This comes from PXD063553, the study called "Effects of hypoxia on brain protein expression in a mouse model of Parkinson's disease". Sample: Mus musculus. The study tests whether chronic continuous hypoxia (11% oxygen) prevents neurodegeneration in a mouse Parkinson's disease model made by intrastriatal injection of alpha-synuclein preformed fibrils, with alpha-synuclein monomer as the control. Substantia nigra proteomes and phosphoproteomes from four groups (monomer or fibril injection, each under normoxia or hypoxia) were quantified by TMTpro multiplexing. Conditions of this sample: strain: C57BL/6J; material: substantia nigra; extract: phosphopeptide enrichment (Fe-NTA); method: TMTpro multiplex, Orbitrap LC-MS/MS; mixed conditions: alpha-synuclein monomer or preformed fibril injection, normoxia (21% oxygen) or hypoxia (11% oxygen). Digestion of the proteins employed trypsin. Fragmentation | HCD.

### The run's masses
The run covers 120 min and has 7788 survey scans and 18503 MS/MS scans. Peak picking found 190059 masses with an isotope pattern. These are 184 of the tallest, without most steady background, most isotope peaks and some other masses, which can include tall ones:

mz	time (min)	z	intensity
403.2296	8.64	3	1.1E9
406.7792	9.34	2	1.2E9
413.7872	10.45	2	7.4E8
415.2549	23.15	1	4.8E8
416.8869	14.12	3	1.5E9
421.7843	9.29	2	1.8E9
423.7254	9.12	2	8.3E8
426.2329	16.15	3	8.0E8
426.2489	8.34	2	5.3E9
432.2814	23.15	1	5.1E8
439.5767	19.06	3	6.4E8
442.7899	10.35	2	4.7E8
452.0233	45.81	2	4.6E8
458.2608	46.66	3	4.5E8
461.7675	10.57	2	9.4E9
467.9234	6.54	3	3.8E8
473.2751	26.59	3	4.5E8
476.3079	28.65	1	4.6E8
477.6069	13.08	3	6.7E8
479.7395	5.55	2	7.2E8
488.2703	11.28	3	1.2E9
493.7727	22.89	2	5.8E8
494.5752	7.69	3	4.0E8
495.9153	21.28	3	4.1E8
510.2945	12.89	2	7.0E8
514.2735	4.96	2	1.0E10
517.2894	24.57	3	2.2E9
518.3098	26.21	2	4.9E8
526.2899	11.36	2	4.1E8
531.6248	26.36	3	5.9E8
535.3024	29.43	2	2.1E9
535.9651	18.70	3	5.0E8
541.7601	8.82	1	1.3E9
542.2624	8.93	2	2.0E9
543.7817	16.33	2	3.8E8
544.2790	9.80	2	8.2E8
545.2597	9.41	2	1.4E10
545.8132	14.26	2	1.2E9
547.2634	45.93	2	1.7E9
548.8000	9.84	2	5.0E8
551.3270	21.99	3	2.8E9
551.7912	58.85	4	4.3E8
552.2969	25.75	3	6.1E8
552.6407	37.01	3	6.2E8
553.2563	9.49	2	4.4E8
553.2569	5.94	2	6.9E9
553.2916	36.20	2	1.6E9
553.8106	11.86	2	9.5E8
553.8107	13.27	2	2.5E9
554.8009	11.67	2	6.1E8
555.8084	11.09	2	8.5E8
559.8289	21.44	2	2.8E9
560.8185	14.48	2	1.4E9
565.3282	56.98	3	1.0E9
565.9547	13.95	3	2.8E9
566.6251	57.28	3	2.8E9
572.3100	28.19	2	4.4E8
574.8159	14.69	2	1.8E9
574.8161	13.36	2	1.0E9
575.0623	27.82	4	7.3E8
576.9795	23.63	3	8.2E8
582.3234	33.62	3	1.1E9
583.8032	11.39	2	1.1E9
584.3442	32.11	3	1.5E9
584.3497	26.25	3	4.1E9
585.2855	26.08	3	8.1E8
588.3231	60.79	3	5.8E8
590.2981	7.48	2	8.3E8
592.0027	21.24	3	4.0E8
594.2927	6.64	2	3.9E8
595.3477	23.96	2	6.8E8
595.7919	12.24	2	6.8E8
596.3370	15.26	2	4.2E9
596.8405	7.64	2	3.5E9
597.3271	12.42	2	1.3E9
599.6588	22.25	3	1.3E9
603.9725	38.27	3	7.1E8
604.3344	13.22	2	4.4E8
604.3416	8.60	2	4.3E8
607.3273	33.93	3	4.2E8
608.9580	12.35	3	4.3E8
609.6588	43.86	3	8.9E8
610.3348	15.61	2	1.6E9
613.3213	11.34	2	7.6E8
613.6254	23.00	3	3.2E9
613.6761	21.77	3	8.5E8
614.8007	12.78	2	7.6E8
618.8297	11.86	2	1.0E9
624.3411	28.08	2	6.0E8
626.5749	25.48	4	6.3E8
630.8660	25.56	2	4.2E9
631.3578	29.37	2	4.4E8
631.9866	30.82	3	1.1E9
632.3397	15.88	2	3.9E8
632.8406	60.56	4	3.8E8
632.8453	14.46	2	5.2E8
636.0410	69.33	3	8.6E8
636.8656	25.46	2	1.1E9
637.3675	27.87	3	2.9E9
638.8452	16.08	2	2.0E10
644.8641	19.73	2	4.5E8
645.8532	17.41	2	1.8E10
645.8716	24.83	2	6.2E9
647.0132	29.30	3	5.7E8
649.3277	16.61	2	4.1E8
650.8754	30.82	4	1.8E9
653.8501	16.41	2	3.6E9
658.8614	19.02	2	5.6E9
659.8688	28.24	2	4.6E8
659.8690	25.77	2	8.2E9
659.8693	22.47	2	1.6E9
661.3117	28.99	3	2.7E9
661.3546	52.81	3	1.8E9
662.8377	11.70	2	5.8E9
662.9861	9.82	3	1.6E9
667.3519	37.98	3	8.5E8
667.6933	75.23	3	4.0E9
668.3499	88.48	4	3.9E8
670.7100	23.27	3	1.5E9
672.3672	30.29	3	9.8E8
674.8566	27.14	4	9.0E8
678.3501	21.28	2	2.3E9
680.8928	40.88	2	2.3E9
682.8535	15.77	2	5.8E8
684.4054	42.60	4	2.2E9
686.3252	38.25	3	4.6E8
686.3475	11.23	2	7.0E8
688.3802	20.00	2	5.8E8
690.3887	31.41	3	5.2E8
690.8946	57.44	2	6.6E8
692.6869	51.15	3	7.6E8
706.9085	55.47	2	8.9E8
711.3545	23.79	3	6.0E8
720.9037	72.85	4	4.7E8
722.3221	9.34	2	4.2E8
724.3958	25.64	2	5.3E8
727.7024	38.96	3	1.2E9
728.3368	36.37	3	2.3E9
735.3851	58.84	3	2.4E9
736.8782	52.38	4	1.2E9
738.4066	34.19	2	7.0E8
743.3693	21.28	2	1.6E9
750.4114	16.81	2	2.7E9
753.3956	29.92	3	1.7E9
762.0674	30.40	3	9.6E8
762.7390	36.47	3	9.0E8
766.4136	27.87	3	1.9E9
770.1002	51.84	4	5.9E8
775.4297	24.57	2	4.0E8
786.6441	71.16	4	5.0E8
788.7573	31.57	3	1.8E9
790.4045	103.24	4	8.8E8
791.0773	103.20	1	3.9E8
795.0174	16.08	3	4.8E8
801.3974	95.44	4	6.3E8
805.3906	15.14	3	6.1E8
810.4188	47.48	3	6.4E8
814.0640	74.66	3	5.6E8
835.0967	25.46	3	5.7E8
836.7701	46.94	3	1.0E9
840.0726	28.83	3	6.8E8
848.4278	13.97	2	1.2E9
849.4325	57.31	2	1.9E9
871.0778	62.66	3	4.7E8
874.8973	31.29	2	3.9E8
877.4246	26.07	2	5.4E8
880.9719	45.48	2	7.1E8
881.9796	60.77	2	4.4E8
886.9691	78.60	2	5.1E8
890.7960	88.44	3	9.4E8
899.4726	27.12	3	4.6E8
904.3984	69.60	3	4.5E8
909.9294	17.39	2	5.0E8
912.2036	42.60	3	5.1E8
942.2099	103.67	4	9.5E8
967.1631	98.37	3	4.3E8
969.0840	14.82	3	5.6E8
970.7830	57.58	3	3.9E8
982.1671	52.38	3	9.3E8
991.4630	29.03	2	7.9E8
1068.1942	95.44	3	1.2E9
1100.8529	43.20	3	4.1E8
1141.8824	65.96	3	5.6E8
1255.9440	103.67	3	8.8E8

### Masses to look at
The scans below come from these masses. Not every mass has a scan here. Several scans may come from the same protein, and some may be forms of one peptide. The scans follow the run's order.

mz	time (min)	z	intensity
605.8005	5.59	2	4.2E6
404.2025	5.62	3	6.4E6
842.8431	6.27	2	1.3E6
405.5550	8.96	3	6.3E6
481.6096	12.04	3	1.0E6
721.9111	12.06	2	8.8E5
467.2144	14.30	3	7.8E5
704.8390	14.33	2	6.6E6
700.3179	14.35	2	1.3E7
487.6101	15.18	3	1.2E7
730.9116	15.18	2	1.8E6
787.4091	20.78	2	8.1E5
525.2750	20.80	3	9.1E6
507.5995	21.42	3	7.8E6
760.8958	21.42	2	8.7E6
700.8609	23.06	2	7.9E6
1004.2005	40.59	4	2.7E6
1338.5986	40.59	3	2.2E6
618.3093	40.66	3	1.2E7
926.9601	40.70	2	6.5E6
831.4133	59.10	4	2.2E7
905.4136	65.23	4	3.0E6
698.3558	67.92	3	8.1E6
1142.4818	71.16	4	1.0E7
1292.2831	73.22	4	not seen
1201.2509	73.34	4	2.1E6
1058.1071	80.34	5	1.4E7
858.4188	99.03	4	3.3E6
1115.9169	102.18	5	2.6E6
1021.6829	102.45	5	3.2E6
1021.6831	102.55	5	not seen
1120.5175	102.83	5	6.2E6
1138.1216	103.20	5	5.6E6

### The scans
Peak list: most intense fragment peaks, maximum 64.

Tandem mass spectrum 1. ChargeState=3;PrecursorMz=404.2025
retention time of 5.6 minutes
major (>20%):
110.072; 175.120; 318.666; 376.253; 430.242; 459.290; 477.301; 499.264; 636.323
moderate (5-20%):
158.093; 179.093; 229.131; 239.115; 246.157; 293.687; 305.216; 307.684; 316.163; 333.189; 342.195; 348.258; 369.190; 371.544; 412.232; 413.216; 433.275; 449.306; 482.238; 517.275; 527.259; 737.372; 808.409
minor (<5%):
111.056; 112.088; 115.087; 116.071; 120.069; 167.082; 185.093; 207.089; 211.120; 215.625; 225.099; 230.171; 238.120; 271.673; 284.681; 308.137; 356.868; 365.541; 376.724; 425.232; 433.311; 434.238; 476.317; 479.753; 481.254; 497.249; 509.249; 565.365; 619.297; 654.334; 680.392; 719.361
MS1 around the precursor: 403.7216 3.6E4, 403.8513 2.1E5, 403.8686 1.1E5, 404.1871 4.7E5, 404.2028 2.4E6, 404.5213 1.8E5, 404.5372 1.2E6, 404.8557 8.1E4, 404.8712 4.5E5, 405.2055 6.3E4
Peak annotations: {"imm. H": 110.072, "imm. R-NH3": 112.088, "y1-NH3": 158.093, "internal-PS-H2O": 167.082, "y1": 175.120, "internal-PS": 185.093, "internal-TH-CO": 211.120, "y4^2+": 215.625, "y2-NH3": 229.131, "internal-TH": 239.115, "y2": 246.157, "whole tag": 305.216, "b3^2+": 307.684, "y3-NH3": 316.163, "y6-H3PO4^2+": 318.666, "y3": 333.189, "b4-H3PO4^2+": 342.195, "a1": 348.258, "y7-H3PO4^2+": 369.190, "prec-H3PO4^3+": 371.544, "b1": 376.253, "y4-H2O": 412.232, "y4-NH3": 413.216, "y4": 430.242, "b6-H3PO4^2+": 434.238, "a2": 449.306, "b2-H2O": 459.290, "b2": 477.301, "y5-H3PO4": 499.264, "y6-H3PO4": 636.323, "y7-H3PO4": 737.372}
ID: [+304.2071]-ATHS[+79.9663]PSAR, high, 99%

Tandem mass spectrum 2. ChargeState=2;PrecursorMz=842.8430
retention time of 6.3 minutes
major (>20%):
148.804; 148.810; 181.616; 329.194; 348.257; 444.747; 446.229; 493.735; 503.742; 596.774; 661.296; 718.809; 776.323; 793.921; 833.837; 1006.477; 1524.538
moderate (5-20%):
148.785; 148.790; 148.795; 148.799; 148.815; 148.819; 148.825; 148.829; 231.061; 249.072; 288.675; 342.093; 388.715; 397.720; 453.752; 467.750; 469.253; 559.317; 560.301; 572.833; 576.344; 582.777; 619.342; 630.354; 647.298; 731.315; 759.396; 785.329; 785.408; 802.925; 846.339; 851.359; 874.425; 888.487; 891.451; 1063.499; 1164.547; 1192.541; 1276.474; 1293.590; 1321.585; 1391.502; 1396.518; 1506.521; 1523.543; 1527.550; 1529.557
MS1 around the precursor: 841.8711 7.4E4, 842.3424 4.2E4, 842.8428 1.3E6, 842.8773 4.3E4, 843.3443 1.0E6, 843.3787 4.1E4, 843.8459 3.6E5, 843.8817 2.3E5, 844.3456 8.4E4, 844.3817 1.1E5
Peak annotations: {"y2-H2O": 231.061, "y2": 249.072, "b6^2+": 503.742, "b2-NH3": 559.317, "b2": 576.344, "b8^2+": 596.774, "b3-NH3": 630.354, "b9^2+": 661.296, "b10^2+": 718.809, "b4-NH3": 759.396, "b11^2+": 776.323, "prec-H2O^2+": 833.837, "b5-NH3": 874.425, "b5": 891.451, "b6": 1006.477, "b7": 1063.499, "a8": 1164.547, "b8": 1192.541, "a9": 1293.590, "b9": 1321.585}
ID: [+304.2071]-RDAEDDGEEDDD, high, 99%

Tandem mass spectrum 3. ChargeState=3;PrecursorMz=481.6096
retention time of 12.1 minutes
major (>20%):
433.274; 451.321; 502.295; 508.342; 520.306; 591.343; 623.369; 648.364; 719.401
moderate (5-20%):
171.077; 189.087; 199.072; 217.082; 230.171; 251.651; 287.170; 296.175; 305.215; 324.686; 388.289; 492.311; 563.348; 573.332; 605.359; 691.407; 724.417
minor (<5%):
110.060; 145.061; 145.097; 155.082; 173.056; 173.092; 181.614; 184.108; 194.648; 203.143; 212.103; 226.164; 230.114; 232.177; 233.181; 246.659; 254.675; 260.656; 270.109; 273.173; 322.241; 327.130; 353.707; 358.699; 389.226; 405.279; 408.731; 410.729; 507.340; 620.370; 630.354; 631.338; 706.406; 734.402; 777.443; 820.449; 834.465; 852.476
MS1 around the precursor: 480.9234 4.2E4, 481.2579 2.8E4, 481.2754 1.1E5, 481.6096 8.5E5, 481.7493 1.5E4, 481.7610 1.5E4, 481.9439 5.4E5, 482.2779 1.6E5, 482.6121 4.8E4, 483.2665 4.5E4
Peak annotations: {"internal-N[+0.9840]G-CO": 145.061, "internal-AT-CO": 145.097, "internal-AT-H2O": 155.082, "internal-N[+0.9840]G": 173.056, "internal-AT": 173.092, "internal-TN[+0.9840]-CO": 189.087, "internal-TN[+0.9840]-H2O": 199.072, "internal-GAT-H2O": 212.103, "internal-TN[+0.9840]": 217.082, "y1^2+": 226.164, "internal-GAT": 230.114, "y2^2+": 254.675, "whole tag": 305.215, "y4-H2O^2+": 353.707, "y5-H2O^2+": 389.226, "a1": 405.279, "b1": 433.274, "y1": 451.321, "a2": 492.311, "b2-H2O": 502.295, "y2": 508.342, "b2": 520.306, "a3": 563.348, "b3-H2O": 573.332, "b3": 591.343, "y3-H2O": 605.359, "a4": 620.370, "y3": 623.369, "b4-H2O": 630.354, "b4-NH3": 631.338, "b4": 648.364, "a5": 691.407, "y4-H2O": 706.406, "b5": 719.401, "y4": 724.417, "y5-H2O": 777.443, "b6": 820.449, "y6-H2O": 834.465, "y6": 852.476}
ID: [+304.2071]-QSAGATN[+0.9840]GK[+304.2071], high, 99%

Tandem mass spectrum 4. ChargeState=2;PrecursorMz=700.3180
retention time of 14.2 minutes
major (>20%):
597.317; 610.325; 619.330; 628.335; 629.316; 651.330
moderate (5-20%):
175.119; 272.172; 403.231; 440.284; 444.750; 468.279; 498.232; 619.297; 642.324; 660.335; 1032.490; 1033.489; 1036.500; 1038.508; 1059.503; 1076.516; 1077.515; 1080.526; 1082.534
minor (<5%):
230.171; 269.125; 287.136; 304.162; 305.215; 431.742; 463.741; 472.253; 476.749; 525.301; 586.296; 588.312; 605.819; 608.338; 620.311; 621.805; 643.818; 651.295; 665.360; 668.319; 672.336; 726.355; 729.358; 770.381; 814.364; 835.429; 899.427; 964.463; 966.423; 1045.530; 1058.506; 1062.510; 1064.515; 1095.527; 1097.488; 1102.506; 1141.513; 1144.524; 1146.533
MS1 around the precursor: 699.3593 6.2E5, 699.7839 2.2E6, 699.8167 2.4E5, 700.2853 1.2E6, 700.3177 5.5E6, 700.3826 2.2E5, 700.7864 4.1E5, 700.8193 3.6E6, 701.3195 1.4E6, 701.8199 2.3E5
Peak annotations: {"y1": 175.119, "y2-NH3": 287.136, "y2": 304.162, "whole tag": 305.215, "y3": 403.231, "a1": 440.284, "b1": 468.279, "y4-H3PO4": 472.253, "b2": 525.301, "b3-CH4SO": 608.338, "prec-H3PO4^2+": 651.330, "b4-CH4SO": 665.360, "prec-CH4SO^2+": 668.319, "b3": 672.336, "b4": 729.358, "b6-H3PO4": 899.427}
ID: [+304.2071]-YGM[+15.9949]GTS[+79.9663]VER, fairly high, 90%; or [+304.2071]-YGM[+15.9949]GT[+79.9663]SVER, very low, 5%
Positional isomers that this scan does not fully resolve.

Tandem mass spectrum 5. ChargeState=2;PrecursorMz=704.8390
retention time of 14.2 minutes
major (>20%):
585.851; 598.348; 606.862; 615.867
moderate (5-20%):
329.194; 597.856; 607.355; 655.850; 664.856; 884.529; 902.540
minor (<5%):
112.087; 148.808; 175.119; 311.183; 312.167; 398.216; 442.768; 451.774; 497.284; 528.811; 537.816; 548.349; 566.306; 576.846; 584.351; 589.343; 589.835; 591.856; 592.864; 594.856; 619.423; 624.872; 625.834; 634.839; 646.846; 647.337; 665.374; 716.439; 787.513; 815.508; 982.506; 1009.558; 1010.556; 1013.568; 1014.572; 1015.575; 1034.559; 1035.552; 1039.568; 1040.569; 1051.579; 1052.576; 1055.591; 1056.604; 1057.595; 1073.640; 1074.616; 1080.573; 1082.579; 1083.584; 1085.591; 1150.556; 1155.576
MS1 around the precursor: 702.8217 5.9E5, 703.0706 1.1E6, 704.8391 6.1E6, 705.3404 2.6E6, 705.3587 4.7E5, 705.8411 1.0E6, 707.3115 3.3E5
Peak annotations: {"imm. R-NH3": 112.087, "y1": 175.119, "y3-H2O": 311.183, "y3-NH3": 312.167, "y3": 329.194, "y4-H3PO4": 398.216, "y5-H3PO4": 497.284, "b2": 548.349, "a3": 619.423, "prec-H3PO4^2+": 655.850, "b4-H3PO4": 716.439, "b5-H3PO4": 815.508, "b6-H3PO4": 982.506}
ID: [+304.2071]-SRVS[+79.9663]VS[+79.9663]PGR, medium, 70%; or [+304.2071]-S[+79.9663]RVSVS[+79.9663]PGR, very low, 15%
Positional isomers that this scan does not fully resolve.

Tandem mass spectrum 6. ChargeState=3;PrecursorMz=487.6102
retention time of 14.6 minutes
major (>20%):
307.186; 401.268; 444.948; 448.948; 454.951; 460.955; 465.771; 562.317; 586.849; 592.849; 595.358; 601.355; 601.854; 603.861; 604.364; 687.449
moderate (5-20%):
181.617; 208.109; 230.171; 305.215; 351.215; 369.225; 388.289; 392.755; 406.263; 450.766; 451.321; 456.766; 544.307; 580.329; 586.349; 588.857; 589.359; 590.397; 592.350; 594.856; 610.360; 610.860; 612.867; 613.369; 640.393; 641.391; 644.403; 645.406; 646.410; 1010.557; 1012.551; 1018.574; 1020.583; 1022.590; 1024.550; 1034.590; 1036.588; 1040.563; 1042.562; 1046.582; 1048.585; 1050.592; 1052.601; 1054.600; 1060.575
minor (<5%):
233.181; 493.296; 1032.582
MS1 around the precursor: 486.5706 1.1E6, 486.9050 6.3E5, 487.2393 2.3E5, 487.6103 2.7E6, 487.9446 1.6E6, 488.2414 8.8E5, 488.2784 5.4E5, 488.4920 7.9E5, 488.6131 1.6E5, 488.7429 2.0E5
Peak annotations: {"whole tag": 305.215, "internal-PPR": 351.215, "y4-NH3^2+": 392.755, "y4^2+": 401.268, "b1": 406.263, "y1": 451.321, "prec-H3PO4^3+": 454.951, "b6-H3PO4^2+": 456.766, "b2": 493.296, "b3-H3PO4": 562.317, "y2-NH3": 590.397, "y3-NH3": 687.449}
ID: [+304.2071]-TSS[+79.9663]PPRK[+304.2071], fairly high, 95%

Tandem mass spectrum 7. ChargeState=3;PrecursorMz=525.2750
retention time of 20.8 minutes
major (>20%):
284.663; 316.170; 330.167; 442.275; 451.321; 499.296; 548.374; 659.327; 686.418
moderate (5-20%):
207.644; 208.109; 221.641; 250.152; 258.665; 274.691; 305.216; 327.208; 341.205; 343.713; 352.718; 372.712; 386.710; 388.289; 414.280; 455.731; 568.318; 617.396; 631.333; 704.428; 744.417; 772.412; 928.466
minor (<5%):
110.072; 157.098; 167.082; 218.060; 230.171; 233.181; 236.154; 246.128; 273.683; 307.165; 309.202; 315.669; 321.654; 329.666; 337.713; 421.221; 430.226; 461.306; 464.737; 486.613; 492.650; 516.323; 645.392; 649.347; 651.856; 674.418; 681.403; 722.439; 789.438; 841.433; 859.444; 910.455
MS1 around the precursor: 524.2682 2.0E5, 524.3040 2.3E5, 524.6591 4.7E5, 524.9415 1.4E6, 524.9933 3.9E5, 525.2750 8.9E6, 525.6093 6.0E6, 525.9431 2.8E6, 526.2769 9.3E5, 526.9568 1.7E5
Peak annotations: {"imm. H": 110.072, "internal-GC[+57.0215]": 218.060, "b1^2+": 221.641, "b2^2+": 250.152, "y2^2+": 274.691, "whole tag": 305.216, "y3-H3PO4^2+": 309.202, "b3^2+": 330.167, "y4-H3PO4^2+": 352.718, "b4^2+": 386.710, "a1": 414.280, "b5-H2O^2+": 421.221, "b5^2+": 430.226, "b1": 442.275, "y1": 451.321, "b6-H3PO4^2+": 464.737, "b2": 499.296, "y2": 548.374, "y3-H3PO4": 617.396, "a3": 631.333, "b3": 659.327, "y4-H3PO4": 704.428, "a4": 744.417, "b4": 772.412, "b5-H2O": 841.433, "b5": 859.444, "b6-H3PO4": 928.466}
ID: [+304.2071]-HGC[+57.0215]LSS[+79.9663]PK[+304.2071], high, 99%

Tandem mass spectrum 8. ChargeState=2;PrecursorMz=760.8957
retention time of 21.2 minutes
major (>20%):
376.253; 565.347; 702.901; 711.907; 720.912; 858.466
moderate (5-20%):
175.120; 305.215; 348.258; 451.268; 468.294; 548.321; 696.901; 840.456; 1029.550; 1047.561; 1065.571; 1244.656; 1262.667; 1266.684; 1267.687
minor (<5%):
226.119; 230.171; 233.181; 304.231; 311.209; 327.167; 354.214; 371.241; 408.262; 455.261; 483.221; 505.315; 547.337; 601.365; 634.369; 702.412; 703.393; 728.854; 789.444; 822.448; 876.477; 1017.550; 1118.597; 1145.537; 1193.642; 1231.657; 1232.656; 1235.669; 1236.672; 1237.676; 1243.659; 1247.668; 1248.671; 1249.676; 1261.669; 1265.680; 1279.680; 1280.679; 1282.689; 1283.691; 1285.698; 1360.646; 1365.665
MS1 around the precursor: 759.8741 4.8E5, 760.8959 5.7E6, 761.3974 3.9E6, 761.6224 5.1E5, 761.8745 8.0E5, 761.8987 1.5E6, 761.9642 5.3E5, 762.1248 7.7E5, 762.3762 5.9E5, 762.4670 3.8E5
Peak annotations: {"y1": 175.120, "internal-PQ": 226.119, "whole tag": 305.215, "internal-PQT": 327.167, "a1": 348.258, "y3-NH3": 354.214, "y3": 371.241, "b1": 376.253, "y4-NH3": 451.268, "y4": 468.294, "y5-NH3": 548.321, "y5": 565.347, "b3": 601.365, "y6-H3PO4": 634.369, "b4": 702.412, "prec-H3PO4^2+": 711.907, "b5": 789.444, "y8-H3PO4": 822.448, "b6-H3PO4": 858.466, "y10-H3PO4": 1047.561, "y10": 1145.537}
ID: [+304.2071]-APQTSS[+79.9663]PPPVR, high, 99%

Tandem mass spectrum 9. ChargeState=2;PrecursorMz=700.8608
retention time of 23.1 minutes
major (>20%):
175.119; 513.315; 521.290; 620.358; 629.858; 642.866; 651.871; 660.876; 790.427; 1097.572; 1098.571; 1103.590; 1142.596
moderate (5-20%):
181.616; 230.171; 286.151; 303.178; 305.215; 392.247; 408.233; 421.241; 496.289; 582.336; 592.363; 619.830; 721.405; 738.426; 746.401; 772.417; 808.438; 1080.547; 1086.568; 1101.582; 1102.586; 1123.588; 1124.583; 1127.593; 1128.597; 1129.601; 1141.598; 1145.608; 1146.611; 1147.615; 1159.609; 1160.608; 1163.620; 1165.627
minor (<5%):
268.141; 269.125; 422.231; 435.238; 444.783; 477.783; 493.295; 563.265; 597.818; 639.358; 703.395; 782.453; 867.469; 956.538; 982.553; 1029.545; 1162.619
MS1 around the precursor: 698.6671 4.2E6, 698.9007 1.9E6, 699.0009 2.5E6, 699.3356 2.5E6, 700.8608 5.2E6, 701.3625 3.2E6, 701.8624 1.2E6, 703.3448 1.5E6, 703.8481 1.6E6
Peak annotations: {"y1": 175.119, "y2-NH3": 286.151, "y2": 303.178, "whole tag": 305.215, "b1": 392.247, "a2": 493.295, "y4-NH3": 496.289, "y4": 513.315, "b2": 521.290, "y5-H3PO4": 582.336, "a3": 592.363, "b3": 620.358, "prec-H3PO4^2+": 651.871, "b4-H2O": 703.395, "b4": 721.405, "y7-H3PO4": 782.453, "b5-H3PO4": 790.427}
ID: [+304.2071]-SEVTS[+79.9663]PIQR, high, 99%

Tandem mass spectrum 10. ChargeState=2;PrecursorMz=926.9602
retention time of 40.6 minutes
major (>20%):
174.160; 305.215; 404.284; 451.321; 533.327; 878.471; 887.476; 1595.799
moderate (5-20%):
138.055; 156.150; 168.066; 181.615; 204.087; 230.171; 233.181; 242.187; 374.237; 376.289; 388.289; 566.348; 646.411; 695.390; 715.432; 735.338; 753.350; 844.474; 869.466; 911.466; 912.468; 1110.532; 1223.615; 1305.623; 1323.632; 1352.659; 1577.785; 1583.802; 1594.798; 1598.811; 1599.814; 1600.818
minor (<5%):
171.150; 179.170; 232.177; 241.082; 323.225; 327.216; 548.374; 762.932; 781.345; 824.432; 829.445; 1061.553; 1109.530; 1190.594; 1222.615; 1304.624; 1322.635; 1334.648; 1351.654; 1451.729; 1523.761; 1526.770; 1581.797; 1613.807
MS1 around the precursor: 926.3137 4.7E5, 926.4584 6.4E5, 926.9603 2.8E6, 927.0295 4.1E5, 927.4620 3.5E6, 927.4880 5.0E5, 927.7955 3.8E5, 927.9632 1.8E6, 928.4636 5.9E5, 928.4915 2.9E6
Peak annotations: {"whole tag": 305.215, "a1": 376.289, "b1": 404.284, "y1": 451.321, "b2": 533.327, "y2": 566.348, "b3": 646.411, "y3": 695.390, "b4-H3PO4": 715.432, "y4": 824.432, "b5-H3PO4": 844.474, "y5": 911.466, "y5 13C": 912.468, "y7-H3PO4": 1109.530, "y8-H3PO4": 1222.615, "b9-H3PO4": 1304.624, "y9-H3PO4": 1351.654}
ID: [+304.2071]-VELS[+79.9663]ESEEDK[+304.2071], high, 99%

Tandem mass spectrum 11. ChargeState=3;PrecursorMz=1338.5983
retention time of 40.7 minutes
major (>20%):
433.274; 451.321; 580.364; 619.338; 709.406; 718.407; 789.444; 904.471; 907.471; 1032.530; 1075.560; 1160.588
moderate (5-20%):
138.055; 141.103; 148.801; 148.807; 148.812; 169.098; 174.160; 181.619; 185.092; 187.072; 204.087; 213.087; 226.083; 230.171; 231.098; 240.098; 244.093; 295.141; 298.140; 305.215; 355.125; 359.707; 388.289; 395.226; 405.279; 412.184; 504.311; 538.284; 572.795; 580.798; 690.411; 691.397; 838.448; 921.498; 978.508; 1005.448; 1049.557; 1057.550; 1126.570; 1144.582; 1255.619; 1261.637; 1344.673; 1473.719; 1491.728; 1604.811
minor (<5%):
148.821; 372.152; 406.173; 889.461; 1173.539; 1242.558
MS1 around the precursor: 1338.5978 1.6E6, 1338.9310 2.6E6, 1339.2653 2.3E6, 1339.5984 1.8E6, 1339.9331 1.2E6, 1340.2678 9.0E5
Peak annotations: {"internal-PA-CO": 141.103, "internal-PA": 169.098, "internal-AD": 187.072, "internal-TE-H2O": 213.087, "internal-TE": 231.098, "internal-DQ": 244.093, "internal-PAE": 298.140, "whole tag": 305.215, "internal-DQQ": 372.152, "a1": 405.279, "internal-PAEN": 412.184, "b1": 433.274, "y1": 451.321, "b2": 504.311, "y7-H3PO4^2+": 538.284, "y2": 580.364, "b3": 619.338, "a4": 690.411, "y3-H2O": 691.397, "y3": 709.406, "b4": 718.407, "b5": 789.444, "y4": 838.448, "b6": 904.471, "y5-H3PO4": 907.471, "y6-H3PO4": 978.508, "y5": 1005.448, "b7": 1032.530, "y7-H3PO4": 1075.560, "b8": 1160.588, "y7": 1173.539, "y8-H3PO4": 1242.558, "b9": 1261.637, "b10-H2O": 1344.673, "b11-H2O": 1473.719, "b11": 1491.728, "b12": 1604.811}
ID: [+304.2071]-QADVADQQTTELPAENGETENQS[+79.9663]PAS[+79.9663]EEEK[+304.2071], high, 98%

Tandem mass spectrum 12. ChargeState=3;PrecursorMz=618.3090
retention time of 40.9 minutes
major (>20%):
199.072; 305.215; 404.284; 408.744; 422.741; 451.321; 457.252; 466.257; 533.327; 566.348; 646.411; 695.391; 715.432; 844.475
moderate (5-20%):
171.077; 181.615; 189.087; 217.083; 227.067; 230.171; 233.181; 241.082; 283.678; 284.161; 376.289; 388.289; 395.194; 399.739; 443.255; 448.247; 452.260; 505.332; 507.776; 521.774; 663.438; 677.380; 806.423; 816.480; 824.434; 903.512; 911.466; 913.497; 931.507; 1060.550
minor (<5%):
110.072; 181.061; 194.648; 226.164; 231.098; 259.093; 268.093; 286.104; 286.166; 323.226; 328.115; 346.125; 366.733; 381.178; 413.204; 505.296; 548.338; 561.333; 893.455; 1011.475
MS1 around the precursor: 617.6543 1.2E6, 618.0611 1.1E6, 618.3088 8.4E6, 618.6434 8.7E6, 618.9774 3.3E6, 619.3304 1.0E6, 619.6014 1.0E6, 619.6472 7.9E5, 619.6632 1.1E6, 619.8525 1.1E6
The same neutral mass as scan 10, at another charge and at about the same time. Recurring here: that scan's b1, b2, b3, y1, y2, y3, y4 and y5.
Peak annotations: {"internal-ES-CO": 189.087, "internal-ES-H2O": 199.072, "internal-ES": 217.083, "y1^2+": 226.164, "internal-EE-CO": 231.098, "internal-EE-H2O": 241.082, "internal-EE": 259.093, "y2^2+": 283.678, "whole tag": 305.215, "internal-ESE-H2O": 328.115, "internal-ESE": 346.125, "a1": 376.289, "b1": 404.284, "y1": 451.321, "a2": 505.332, "b2": 533.327, "y2-H2O": 548.338, "y2": 566.348, "b3": 646.411, "y3-H2O": 677.380, "y3": 695.391, "b4-H3PO4": 715.432, "y4-H2O": 806.423, "y4": 824.434, "b5-H3PO4": 844.475, "y5-H2O": 893.455, "y5": 911.466, "b6-H3PO4": 931.507, "b6-H2O": 1011.475, "b7-H3PO4": 1060.550}
ID: [+304.2071]-VELS[+79.9663]ESEEDK[+304.2071], high, 99%

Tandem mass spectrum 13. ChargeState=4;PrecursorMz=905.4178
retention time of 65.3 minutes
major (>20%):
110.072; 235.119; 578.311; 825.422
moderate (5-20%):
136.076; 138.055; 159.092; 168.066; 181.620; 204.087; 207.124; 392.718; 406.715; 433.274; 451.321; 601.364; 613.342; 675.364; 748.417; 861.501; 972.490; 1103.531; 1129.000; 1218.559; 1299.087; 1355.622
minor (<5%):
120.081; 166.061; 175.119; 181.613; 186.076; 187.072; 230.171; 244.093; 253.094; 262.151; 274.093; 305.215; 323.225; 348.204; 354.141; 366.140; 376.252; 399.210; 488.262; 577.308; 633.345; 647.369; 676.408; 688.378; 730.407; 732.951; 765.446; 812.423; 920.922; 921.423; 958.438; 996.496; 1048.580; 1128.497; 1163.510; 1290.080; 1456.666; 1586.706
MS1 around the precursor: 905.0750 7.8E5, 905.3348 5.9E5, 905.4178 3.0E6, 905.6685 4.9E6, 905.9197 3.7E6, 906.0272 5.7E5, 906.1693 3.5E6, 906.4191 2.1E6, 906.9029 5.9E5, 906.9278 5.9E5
Peak annotations: {"imm. H": 110.072, "imm. F": 120.081, "y1": 175.119, "internal-PH-CO": 207.124, "internal-PH": 235.119, "internal-HD": 253.094, "y2": 262.151, "whole tag": 305.215, "internal-PHL": 348.204, "internal-THD": 354.141, "b1": 376.252, "y3": 399.210, "b5^2+": 406.715, "b3": 578.311, "y5": 613.342, "b10-H3PO4^2+": 633.345, "a4": 647.369, "b4": 675.364, "b5": 812.423, "y7": 825.422, "y8": 972.490, "y9": 1103.531, "y19^2+": 1128.497, "y19^2+ 13C": 1129.000, "y10": 1218.559, "y11": 1355.622, "y12": 1456.666}
ID: [+304.2071]-ASDPHLGTLS[+79.9663]PEDSELETHDMFPDTIHSR, fairly high, 85%; or [+304.2071]-ASDPHLGT[+79.9663]LSPEDSELETHDMFPDTIHSR, very low, 10%
Positional isomers that this scan does not fully resolve.

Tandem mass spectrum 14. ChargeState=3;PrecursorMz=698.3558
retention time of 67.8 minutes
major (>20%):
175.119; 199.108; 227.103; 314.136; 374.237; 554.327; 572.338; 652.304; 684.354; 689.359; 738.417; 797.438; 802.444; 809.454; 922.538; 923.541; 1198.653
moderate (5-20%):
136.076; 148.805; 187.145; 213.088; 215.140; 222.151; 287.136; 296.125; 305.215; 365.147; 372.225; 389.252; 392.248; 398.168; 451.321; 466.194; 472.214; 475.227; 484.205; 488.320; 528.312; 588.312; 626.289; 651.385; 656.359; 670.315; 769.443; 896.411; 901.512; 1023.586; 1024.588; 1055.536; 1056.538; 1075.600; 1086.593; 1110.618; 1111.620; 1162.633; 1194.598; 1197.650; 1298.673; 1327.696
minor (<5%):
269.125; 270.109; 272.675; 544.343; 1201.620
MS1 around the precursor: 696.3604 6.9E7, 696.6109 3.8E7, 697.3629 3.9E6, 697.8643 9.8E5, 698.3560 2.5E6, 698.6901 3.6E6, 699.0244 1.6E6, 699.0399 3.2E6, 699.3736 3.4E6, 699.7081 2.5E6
Peak annotations: {"imm. Y": 136.076, "y1": 175.119, "internal-PES-H2O": 296.125, "whole tag": 305.215, "internal-PES": 314.136, "y3-NH3": 372.225, "y3": 389.252, "b1": 472.214, "y4": 488.320, "b3-H3PO4": 572.338, "y5": 651.385, "b3-H2O": 652.304, "b3": 670.315, "y6": 738.417, "y7": 809.454, "b5": 896.411, "y8": 922.538, "y9": 1023.586, "y10": 1110.618, "y11": 1197.650}
ID: [+304.2071]-S[+79.9663]PTPESSTIASYVTLR, high, 98%

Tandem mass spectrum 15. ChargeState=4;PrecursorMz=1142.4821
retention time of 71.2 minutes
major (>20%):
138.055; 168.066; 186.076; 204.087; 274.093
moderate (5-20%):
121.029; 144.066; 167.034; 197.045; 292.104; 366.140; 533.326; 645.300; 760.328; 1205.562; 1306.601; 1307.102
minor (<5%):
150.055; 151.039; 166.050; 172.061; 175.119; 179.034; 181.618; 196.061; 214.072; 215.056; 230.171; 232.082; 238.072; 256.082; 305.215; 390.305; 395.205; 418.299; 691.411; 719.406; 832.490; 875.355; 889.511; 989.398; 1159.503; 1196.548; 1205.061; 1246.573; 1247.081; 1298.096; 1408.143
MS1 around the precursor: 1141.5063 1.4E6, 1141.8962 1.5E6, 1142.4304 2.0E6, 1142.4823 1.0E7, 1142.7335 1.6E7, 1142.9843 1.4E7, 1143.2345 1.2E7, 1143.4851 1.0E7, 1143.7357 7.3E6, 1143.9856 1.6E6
Peak annotations: {"ox HexNAc fragment": 138.055, "ox HexNAc fragment": 144.066, "ox HexNAc-2H2O": 168.066, "y1": 175.119, "ox HexNAc-H2O": 186.076, "ox HexNAc": 204.087, "ox NeuAc-H2O": 274.093, "ox NeuAc": 292.104, "whole tag": 305.215, "ox HexHexNAc": 366.140, "a1": 390.305, "y3": 395.205, "b1": 418.299, "b2": 533.326, "y5": 645.300, "a3": 691.411, "b3": 719.406, "y6": 760.328, "b4": 832.490, "y7": 875.355, "b5": 889.511, "y8": 989.398, "y10": 1159.503, "Y0^2+": 1205.061, "Y0^2+ 13C": 1205.562, "Y1^2+": 1306.601, "Y1^2+ 13C": 1307.102, "Y2^2+": 1408.143}
ID: [+304.2071]-LDWLGN[+2157.7830]C[+57.0215]SGLNDDSYGYR, fairly high, 90%

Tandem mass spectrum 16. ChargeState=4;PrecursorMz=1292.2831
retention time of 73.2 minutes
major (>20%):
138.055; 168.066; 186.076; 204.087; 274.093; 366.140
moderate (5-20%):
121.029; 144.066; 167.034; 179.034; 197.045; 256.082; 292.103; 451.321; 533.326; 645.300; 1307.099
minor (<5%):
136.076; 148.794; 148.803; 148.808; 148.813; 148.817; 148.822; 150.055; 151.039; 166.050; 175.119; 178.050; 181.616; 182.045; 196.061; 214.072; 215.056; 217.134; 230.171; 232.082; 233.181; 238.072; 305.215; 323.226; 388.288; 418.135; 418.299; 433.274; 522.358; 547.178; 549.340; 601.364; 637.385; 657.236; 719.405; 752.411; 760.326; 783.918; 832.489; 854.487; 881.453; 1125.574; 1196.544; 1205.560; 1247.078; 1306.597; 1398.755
Peak annotations: no assignments
ID: no reliable match

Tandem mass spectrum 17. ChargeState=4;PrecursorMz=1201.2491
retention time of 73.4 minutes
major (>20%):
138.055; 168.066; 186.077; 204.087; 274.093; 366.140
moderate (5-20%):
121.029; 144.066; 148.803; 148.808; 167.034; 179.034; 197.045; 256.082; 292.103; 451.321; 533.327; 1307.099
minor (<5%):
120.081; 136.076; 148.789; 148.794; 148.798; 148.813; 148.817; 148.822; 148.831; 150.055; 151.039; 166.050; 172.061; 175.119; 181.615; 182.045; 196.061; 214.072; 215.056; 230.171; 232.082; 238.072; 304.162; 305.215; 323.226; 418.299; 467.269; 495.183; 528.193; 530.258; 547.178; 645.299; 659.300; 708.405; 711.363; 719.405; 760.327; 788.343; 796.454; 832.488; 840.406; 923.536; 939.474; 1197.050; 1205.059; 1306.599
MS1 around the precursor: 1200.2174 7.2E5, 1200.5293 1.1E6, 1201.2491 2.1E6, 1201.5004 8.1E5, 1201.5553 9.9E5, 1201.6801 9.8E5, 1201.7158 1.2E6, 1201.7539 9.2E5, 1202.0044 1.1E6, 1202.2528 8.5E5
Peak annotations: {"imm. Y": 136.076, "ox HexNAc fragment": 138.055, "ox HexNAc fragment": 144.066, "ox HexNAc-2H2O": 168.066, "y1": 175.119, "ox HexNAc-H2O": 186.077, "ox HexNAc": 204.087, "ox NeuAc-H2O": 274.093, "ox NeuAc": 292.103, "whole tag": 305.215, "ox HexHexNAc": 366.140, "b1": 418.299, "ox Hex2HexNAc": 528.193, "b2": 533.327, "y5": 645.299, "b3": 719.405, "y6": 760.327, "b4": 832.488, "Y0^2+": 1205.059, "Y1^2+": 1306.599, "Y1^2+ 13C": 1307.099}
ID: [+304.2071]-LDWLGNC[+57.0215]SGLNDDSYGYR plus an N-glycan near 2393 Da; its composition is open, fairly high, 90%

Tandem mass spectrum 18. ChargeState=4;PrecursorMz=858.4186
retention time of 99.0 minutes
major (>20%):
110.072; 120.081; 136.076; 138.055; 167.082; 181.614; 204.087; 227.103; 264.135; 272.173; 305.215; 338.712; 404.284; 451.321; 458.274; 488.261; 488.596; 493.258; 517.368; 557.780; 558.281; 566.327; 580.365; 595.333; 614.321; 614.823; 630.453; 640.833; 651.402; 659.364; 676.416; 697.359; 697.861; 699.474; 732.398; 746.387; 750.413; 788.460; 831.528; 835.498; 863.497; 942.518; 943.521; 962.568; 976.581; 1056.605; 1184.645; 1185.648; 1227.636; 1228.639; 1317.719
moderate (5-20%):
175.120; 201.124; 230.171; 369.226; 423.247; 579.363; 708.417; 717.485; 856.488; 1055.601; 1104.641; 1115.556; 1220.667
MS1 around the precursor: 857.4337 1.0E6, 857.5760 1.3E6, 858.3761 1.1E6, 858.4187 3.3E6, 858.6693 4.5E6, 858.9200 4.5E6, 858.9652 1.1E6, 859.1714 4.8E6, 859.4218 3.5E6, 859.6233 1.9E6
Peak annotations: {"imm. H": 110.072, "imm. F": 120.081, "y1": 175.120, "y2": 272.173, "whole tag": 305.215, "y4": 458.274, "b5^2+": 493.258, "b6^2+": 557.780, "b6^2+ 13C": 558.281, "y5": 595.333, "b7^2+": 614.321, "b7^2+ 13C": 614.823, "b9-H3PO4^2+": 697.359, "b9-H3PO4^2+ 13C": 697.861, "y6": 708.417, "y8": 942.518, "y8 13C": 943.521, "y9": 1055.601, "y10": 1184.645, "b7": 1227.636, "b7 13C": 1228.639}
ID: [+304.2071]-FRDFDELPS[+79.9663]PPPS[+79.9663]PTVEISFLHSVPR, low, 50%; or [+304.2071]-FRDFDELPS[+79.9663]PPPSPT[+79.9663]VEISFLHSVPR, very low, 35%
Positional isomers that this scan does not fully resolve.

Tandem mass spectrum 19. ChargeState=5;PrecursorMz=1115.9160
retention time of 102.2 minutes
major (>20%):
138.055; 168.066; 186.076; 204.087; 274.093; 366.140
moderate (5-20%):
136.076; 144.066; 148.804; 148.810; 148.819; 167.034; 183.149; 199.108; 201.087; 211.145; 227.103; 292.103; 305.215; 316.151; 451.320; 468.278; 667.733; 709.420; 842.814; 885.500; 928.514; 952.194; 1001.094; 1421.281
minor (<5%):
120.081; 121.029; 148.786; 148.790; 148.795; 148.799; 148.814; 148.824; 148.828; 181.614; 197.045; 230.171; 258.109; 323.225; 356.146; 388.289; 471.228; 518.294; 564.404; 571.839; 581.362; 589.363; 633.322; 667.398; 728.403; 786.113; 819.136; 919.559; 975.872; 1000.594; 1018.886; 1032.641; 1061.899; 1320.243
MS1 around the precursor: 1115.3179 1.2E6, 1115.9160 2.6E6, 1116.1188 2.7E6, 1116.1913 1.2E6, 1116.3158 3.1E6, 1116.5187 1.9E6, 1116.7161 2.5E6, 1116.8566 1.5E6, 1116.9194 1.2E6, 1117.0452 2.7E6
Peak annotations: no assignments
ID: unassigned

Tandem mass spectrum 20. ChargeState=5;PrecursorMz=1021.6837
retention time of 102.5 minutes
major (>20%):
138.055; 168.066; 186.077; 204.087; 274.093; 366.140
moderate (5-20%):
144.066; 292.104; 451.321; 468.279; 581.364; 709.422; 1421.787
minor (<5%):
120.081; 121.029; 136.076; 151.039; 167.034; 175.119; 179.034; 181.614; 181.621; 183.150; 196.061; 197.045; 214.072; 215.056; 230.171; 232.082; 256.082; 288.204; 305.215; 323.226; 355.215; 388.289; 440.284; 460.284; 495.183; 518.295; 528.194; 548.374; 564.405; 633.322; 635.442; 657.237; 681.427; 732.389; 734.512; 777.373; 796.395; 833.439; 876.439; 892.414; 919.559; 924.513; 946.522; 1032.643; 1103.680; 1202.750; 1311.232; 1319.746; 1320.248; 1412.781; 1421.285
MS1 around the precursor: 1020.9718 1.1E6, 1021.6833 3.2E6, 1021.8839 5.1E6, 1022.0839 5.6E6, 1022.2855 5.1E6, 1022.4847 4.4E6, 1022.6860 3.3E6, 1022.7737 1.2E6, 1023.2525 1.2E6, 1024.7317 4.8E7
Peak annotations: {"imm. F": 120.081, "imm. Y": 136.076, "ox HexNAc fragment": 138.055, "ox HexNAc fragment": 144.066, "ox HexNAc-2H2O": 168.066, "y1": 175.119, "ox HexNAc-H2O": 186.077, "ox HexNAc": 204.087, "ox NeuAc-H2O": 274.093, "y2": 288.204, "ox NeuAc": 292.104, "whole tag": 305.215, "ox HexHexNAc": 366.140, "a1": 440.284, "b1": 468.279, "y4": 518.295, "ox Hex2HexNAc": 528.194, "b2": 581.364, "y5": 633.322, "ox HexHexNAcNeuAc": 657.237, "a3": 681.427, "b3": 709.422, "y6": 732.389, "y7": 833.439, "b5": 919.559, "y8": 946.522, "b6": 1032.643, "b7": 1103.680, "b8": 1202.750, "Y0^2+": 1319.746, "Y0^2+ 13C": 1320.248, "Y1^2+": 1421.285, "Y1^2+ 13C": 1421.787}
ID: [+304.2071]-YLQPLLAVQFTNLTVDTEIR with an N-glycan of about 2466 Da, composition not settled, fairly high, 90%

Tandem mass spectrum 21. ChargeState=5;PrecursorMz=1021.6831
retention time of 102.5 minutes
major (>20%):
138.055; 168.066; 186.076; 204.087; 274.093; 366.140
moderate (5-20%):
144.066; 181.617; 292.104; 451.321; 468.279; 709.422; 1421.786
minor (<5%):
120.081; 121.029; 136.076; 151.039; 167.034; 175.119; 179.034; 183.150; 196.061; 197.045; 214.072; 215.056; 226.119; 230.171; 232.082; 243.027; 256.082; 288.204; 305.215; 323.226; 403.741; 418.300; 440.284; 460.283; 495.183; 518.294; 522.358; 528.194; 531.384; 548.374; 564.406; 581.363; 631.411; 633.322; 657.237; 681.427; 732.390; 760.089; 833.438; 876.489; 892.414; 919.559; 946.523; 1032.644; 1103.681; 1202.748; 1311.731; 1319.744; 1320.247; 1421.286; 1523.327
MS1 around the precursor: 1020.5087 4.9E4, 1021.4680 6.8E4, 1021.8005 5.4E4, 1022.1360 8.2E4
Peak annotations: {"imm. F": 120.081, "imm. Y": 136.076, "ox HexNAc fragment": 138.055, "ox HexNAc fragment": 144.066, "ox HexNAc-2H2O": 168.066, "y1": 175.119, "ox HexNAc-H2O": 186.076, "ox HexNAc": 204.087, "internal-QP": 226.119, "ox NeuAc-H2O": 274.093, "y2": 288.204, "ox NeuAc": 292.104, "whole tag": 305.215, "ox HexHexNAc": 366.140, "a1": 440.284, "b1": 468.279, "y4": 518.294, "ox Hex2HexNAc": 528.194, "b2": 581.363, "y5": 633.322, "ox HexHexNAcNeuAc": 657.237, "a3": 681.427, "b3": 709.422, "y6": 732.390, "y7": 833.438, "b5": 919.559, "y8": 946.523, "b6": 1032.644, "b7": 1103.681, "b8": 1202.748, "Y0^2+": 1319.744, "Y0^2+ 13C": 1320.247, "Y1^2+": 1421.286}
ID: [+304.2071]-YLQPLLAVQFTNLTVDTEIR with an N-glycan of about 2466 Da, composition not settled, fairly high, 90%

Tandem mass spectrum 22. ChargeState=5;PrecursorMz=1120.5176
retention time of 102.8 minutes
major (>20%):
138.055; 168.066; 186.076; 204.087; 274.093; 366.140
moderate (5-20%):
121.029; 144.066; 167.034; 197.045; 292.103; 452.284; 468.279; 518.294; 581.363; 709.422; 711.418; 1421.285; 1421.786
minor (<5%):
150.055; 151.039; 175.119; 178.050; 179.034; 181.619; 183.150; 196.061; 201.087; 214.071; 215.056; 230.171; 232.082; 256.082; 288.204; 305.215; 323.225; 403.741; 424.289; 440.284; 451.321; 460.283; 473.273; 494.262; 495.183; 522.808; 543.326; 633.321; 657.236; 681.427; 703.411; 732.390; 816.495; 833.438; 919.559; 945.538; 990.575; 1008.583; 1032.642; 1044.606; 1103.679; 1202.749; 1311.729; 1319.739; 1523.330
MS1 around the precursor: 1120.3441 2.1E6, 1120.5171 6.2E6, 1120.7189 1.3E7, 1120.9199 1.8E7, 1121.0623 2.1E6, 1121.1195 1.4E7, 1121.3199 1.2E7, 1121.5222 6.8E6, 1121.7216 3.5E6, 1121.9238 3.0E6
Peak annotations: {"ox HexNAc fragment": 138.055, "ox HexNAc fragment": 144.066, "ox HexNAc-2H2O": 168.066, "y1": 175.119, "ox HexNAc-H2O": 186.076, "ox HexNAc": 204.087, "ox NeuAc-H2O": 274.093, "y2": 288.204, "ox NeuAc": 292.103, "whole tag": 305.215, "ox HexHexNAc": 366.140, "a1": 440.284, "b1": 468.279, "y4": 518.294, "b2": 581.363, "y5": 633.321, "ox HexHexNAcNeuAc": 657.236, "a3": 681.427, "b3": 709.422, "y6": 732.390, "y7": 833.438, "b5": 919.559, "b6": 1032.642, "b7": 1103.679, "b8": 1202.749, "Y0^2+": 1319.739, "Y1^2+": 1421.285, "Y1^2+ 13C": 1421.786}
ID: [+304.2071]-YLQPLLAVQFTNLTVDTEIR plus an N-glycan near 2960 Da; its composition is open, fairly high, 90%

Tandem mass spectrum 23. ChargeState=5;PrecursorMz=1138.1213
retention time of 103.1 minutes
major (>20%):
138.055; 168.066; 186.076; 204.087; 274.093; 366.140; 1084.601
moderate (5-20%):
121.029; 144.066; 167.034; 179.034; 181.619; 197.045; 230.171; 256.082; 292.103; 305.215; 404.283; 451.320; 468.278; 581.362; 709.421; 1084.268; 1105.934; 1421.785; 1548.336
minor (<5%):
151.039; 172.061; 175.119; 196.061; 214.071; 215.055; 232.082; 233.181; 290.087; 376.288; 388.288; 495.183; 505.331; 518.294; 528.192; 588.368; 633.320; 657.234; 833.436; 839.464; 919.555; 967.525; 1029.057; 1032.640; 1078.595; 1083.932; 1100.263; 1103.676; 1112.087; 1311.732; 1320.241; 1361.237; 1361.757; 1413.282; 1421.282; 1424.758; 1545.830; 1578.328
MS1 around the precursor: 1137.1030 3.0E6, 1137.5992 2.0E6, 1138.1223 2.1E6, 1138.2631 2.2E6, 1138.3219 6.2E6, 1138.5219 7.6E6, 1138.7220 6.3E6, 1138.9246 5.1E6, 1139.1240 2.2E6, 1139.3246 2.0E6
Peak annotations: no assignments
ID: no confident match

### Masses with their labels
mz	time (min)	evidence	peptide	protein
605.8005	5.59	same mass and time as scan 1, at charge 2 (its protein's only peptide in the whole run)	[+304.2071]-ATHS[+79.9663]PSAR	Hap1 (rests on one peptide)
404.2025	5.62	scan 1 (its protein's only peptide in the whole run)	[+304.2071]-ATHS[+79.9663]PSAR	Hap1 (rests on one peptide)
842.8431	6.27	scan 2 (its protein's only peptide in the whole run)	[+304.2071]-RDAEDDGEEDDD	Anp32e (rests on one peptide)
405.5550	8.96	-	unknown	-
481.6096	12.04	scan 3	[+304.2071]-QSAGATN[+0.9840]GK[+304.2071]	Pcp4
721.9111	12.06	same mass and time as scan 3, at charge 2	[+304.2071]-QSAGATN[+0.9840]GK[+304.2071]	Pcp4
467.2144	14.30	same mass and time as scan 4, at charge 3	[+304.2071]-YGM[+15.9949]GTS[+79.9663]VER (site uncertain)	Pdha1
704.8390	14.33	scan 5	[+304.2071]-SRVS[+79.9663]VS[+79.9663]PGR (site uncertain)	Srrm1
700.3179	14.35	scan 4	[+304.2071]-YGM[+15.9949]GTS[+79.9663]VER (site uncertain)	Pdha1
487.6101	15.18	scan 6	[+304.2071]-TSS[+79.9663]PPRK[+304.2071]	Srrm1 (or a close relative)
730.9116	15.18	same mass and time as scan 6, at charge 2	[+304.2071]-TSS[+79.9663]PPRK[+304.2071]	Srrm1 (or a close relative)
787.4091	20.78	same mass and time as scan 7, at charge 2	[+304.2071]-HGC[+57.0215]LSS[+79.9663]PK[+304.2071]	Plekha5
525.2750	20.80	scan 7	[+304.2071]-HGC[+57.0215]LSS[+79.9663]PK[+304.2071]	Plekha5
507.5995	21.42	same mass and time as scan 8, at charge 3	[+304.2071]-APQTSS[+79.9663]PPPVR	Srrm1
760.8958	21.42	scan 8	[+304.2071]-APQTSS[+79.9663]PPPVR	Srrm1
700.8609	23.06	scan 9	[+304.2071]-SEVTS[+79.9663]PIQR	Plekha5
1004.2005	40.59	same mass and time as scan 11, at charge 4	[+304.2071]-QADVADQQTTELPAENGETENQS[+79.9663]PAS[+79.9663]EEEK[+304.2071]	Hmgn1
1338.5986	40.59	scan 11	[+304.2071]-QADVADQQTTELPAENGETENQS[+79.9663]PAS[+79.9663]EEEK[+304.2071]	Hmgn1
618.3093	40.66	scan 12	[+304.2071]-VELS[+79.9663]ESEEDK[+304.2071]	Srrm1
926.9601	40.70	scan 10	[+304.2071]-VELS[+79.9663]ESEEDK[+304.2071]	Srrm1
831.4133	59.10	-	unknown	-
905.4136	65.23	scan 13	[+304.2071]-ASDPHLGTLS[+79.9663]PEDSELETHDMFPDTIHSR (site uncertain)	Map4k2
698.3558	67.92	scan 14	[+304.2071]-S[+79.9663]PTPESSTIASYVTLR	Plekha5
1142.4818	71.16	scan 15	[+304.2071]-LDWLGN[+2157.7830]C[+57.0215]SGLNDDSYGYR	Atp1b1
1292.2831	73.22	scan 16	unknown	-
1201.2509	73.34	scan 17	[+304.2071]-LDWLGNC[+57.0215]SGLNDDSYGYR with an N-glycan of about 2393 Da, composition not settled	Atp1b1
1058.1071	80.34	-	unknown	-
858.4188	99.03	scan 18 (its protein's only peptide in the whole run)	[+304.2071]-FRDFDELPS[+79.9663]PPPS[+79.9663]PTVEISFLHSVPR (site uncertain)	Gpr165 (rests on one peptide)
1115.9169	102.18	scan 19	unknown	-
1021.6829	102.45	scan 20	[+304.2071]-YLQPLLAVQFTNLTVDTEIR plus an N-glycan near 2466 Da; its composition is open	Atp1b1
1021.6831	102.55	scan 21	[+304.2071]-YLQPLLAVQFTNLTVDTEIR with an N-glycan of about 2466 Da, composition not settled	Atp1b1
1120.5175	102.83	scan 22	[+304.2071]-YLQPLLAVQFTNLTVDTEIR with an N-glycan of about 2960 Da, composition not settled	Atp1b1
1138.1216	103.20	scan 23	unknown	-

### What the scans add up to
- Scans 5, 6, 8, 10 and 12: 4 peptides of Serine/arginine repetitive matrix protein 1 (Srrm1, Q52KI8). These scans cover residues 376-382, 424-432, 458-467 and 709-719 of its 946 residues. 1 of the peptides could also come from a close relative.
- Scans 7, 9 and 14: 3 peptides of Pleckstrin homology domain containing, family A member 5 (Plekha5, E9Q6H8). These scans cover residues 527-534, 570-578 and 1020-1035 of its 1269 residues.
- Scans 15, 17, 20, 21 and 22: 2 peptides of Sodium/potassium-transporting ATPase subunit beta-1 (Atp1b1, P14094). These scans cover residues 153-170 and 255-274 of its 304 residues.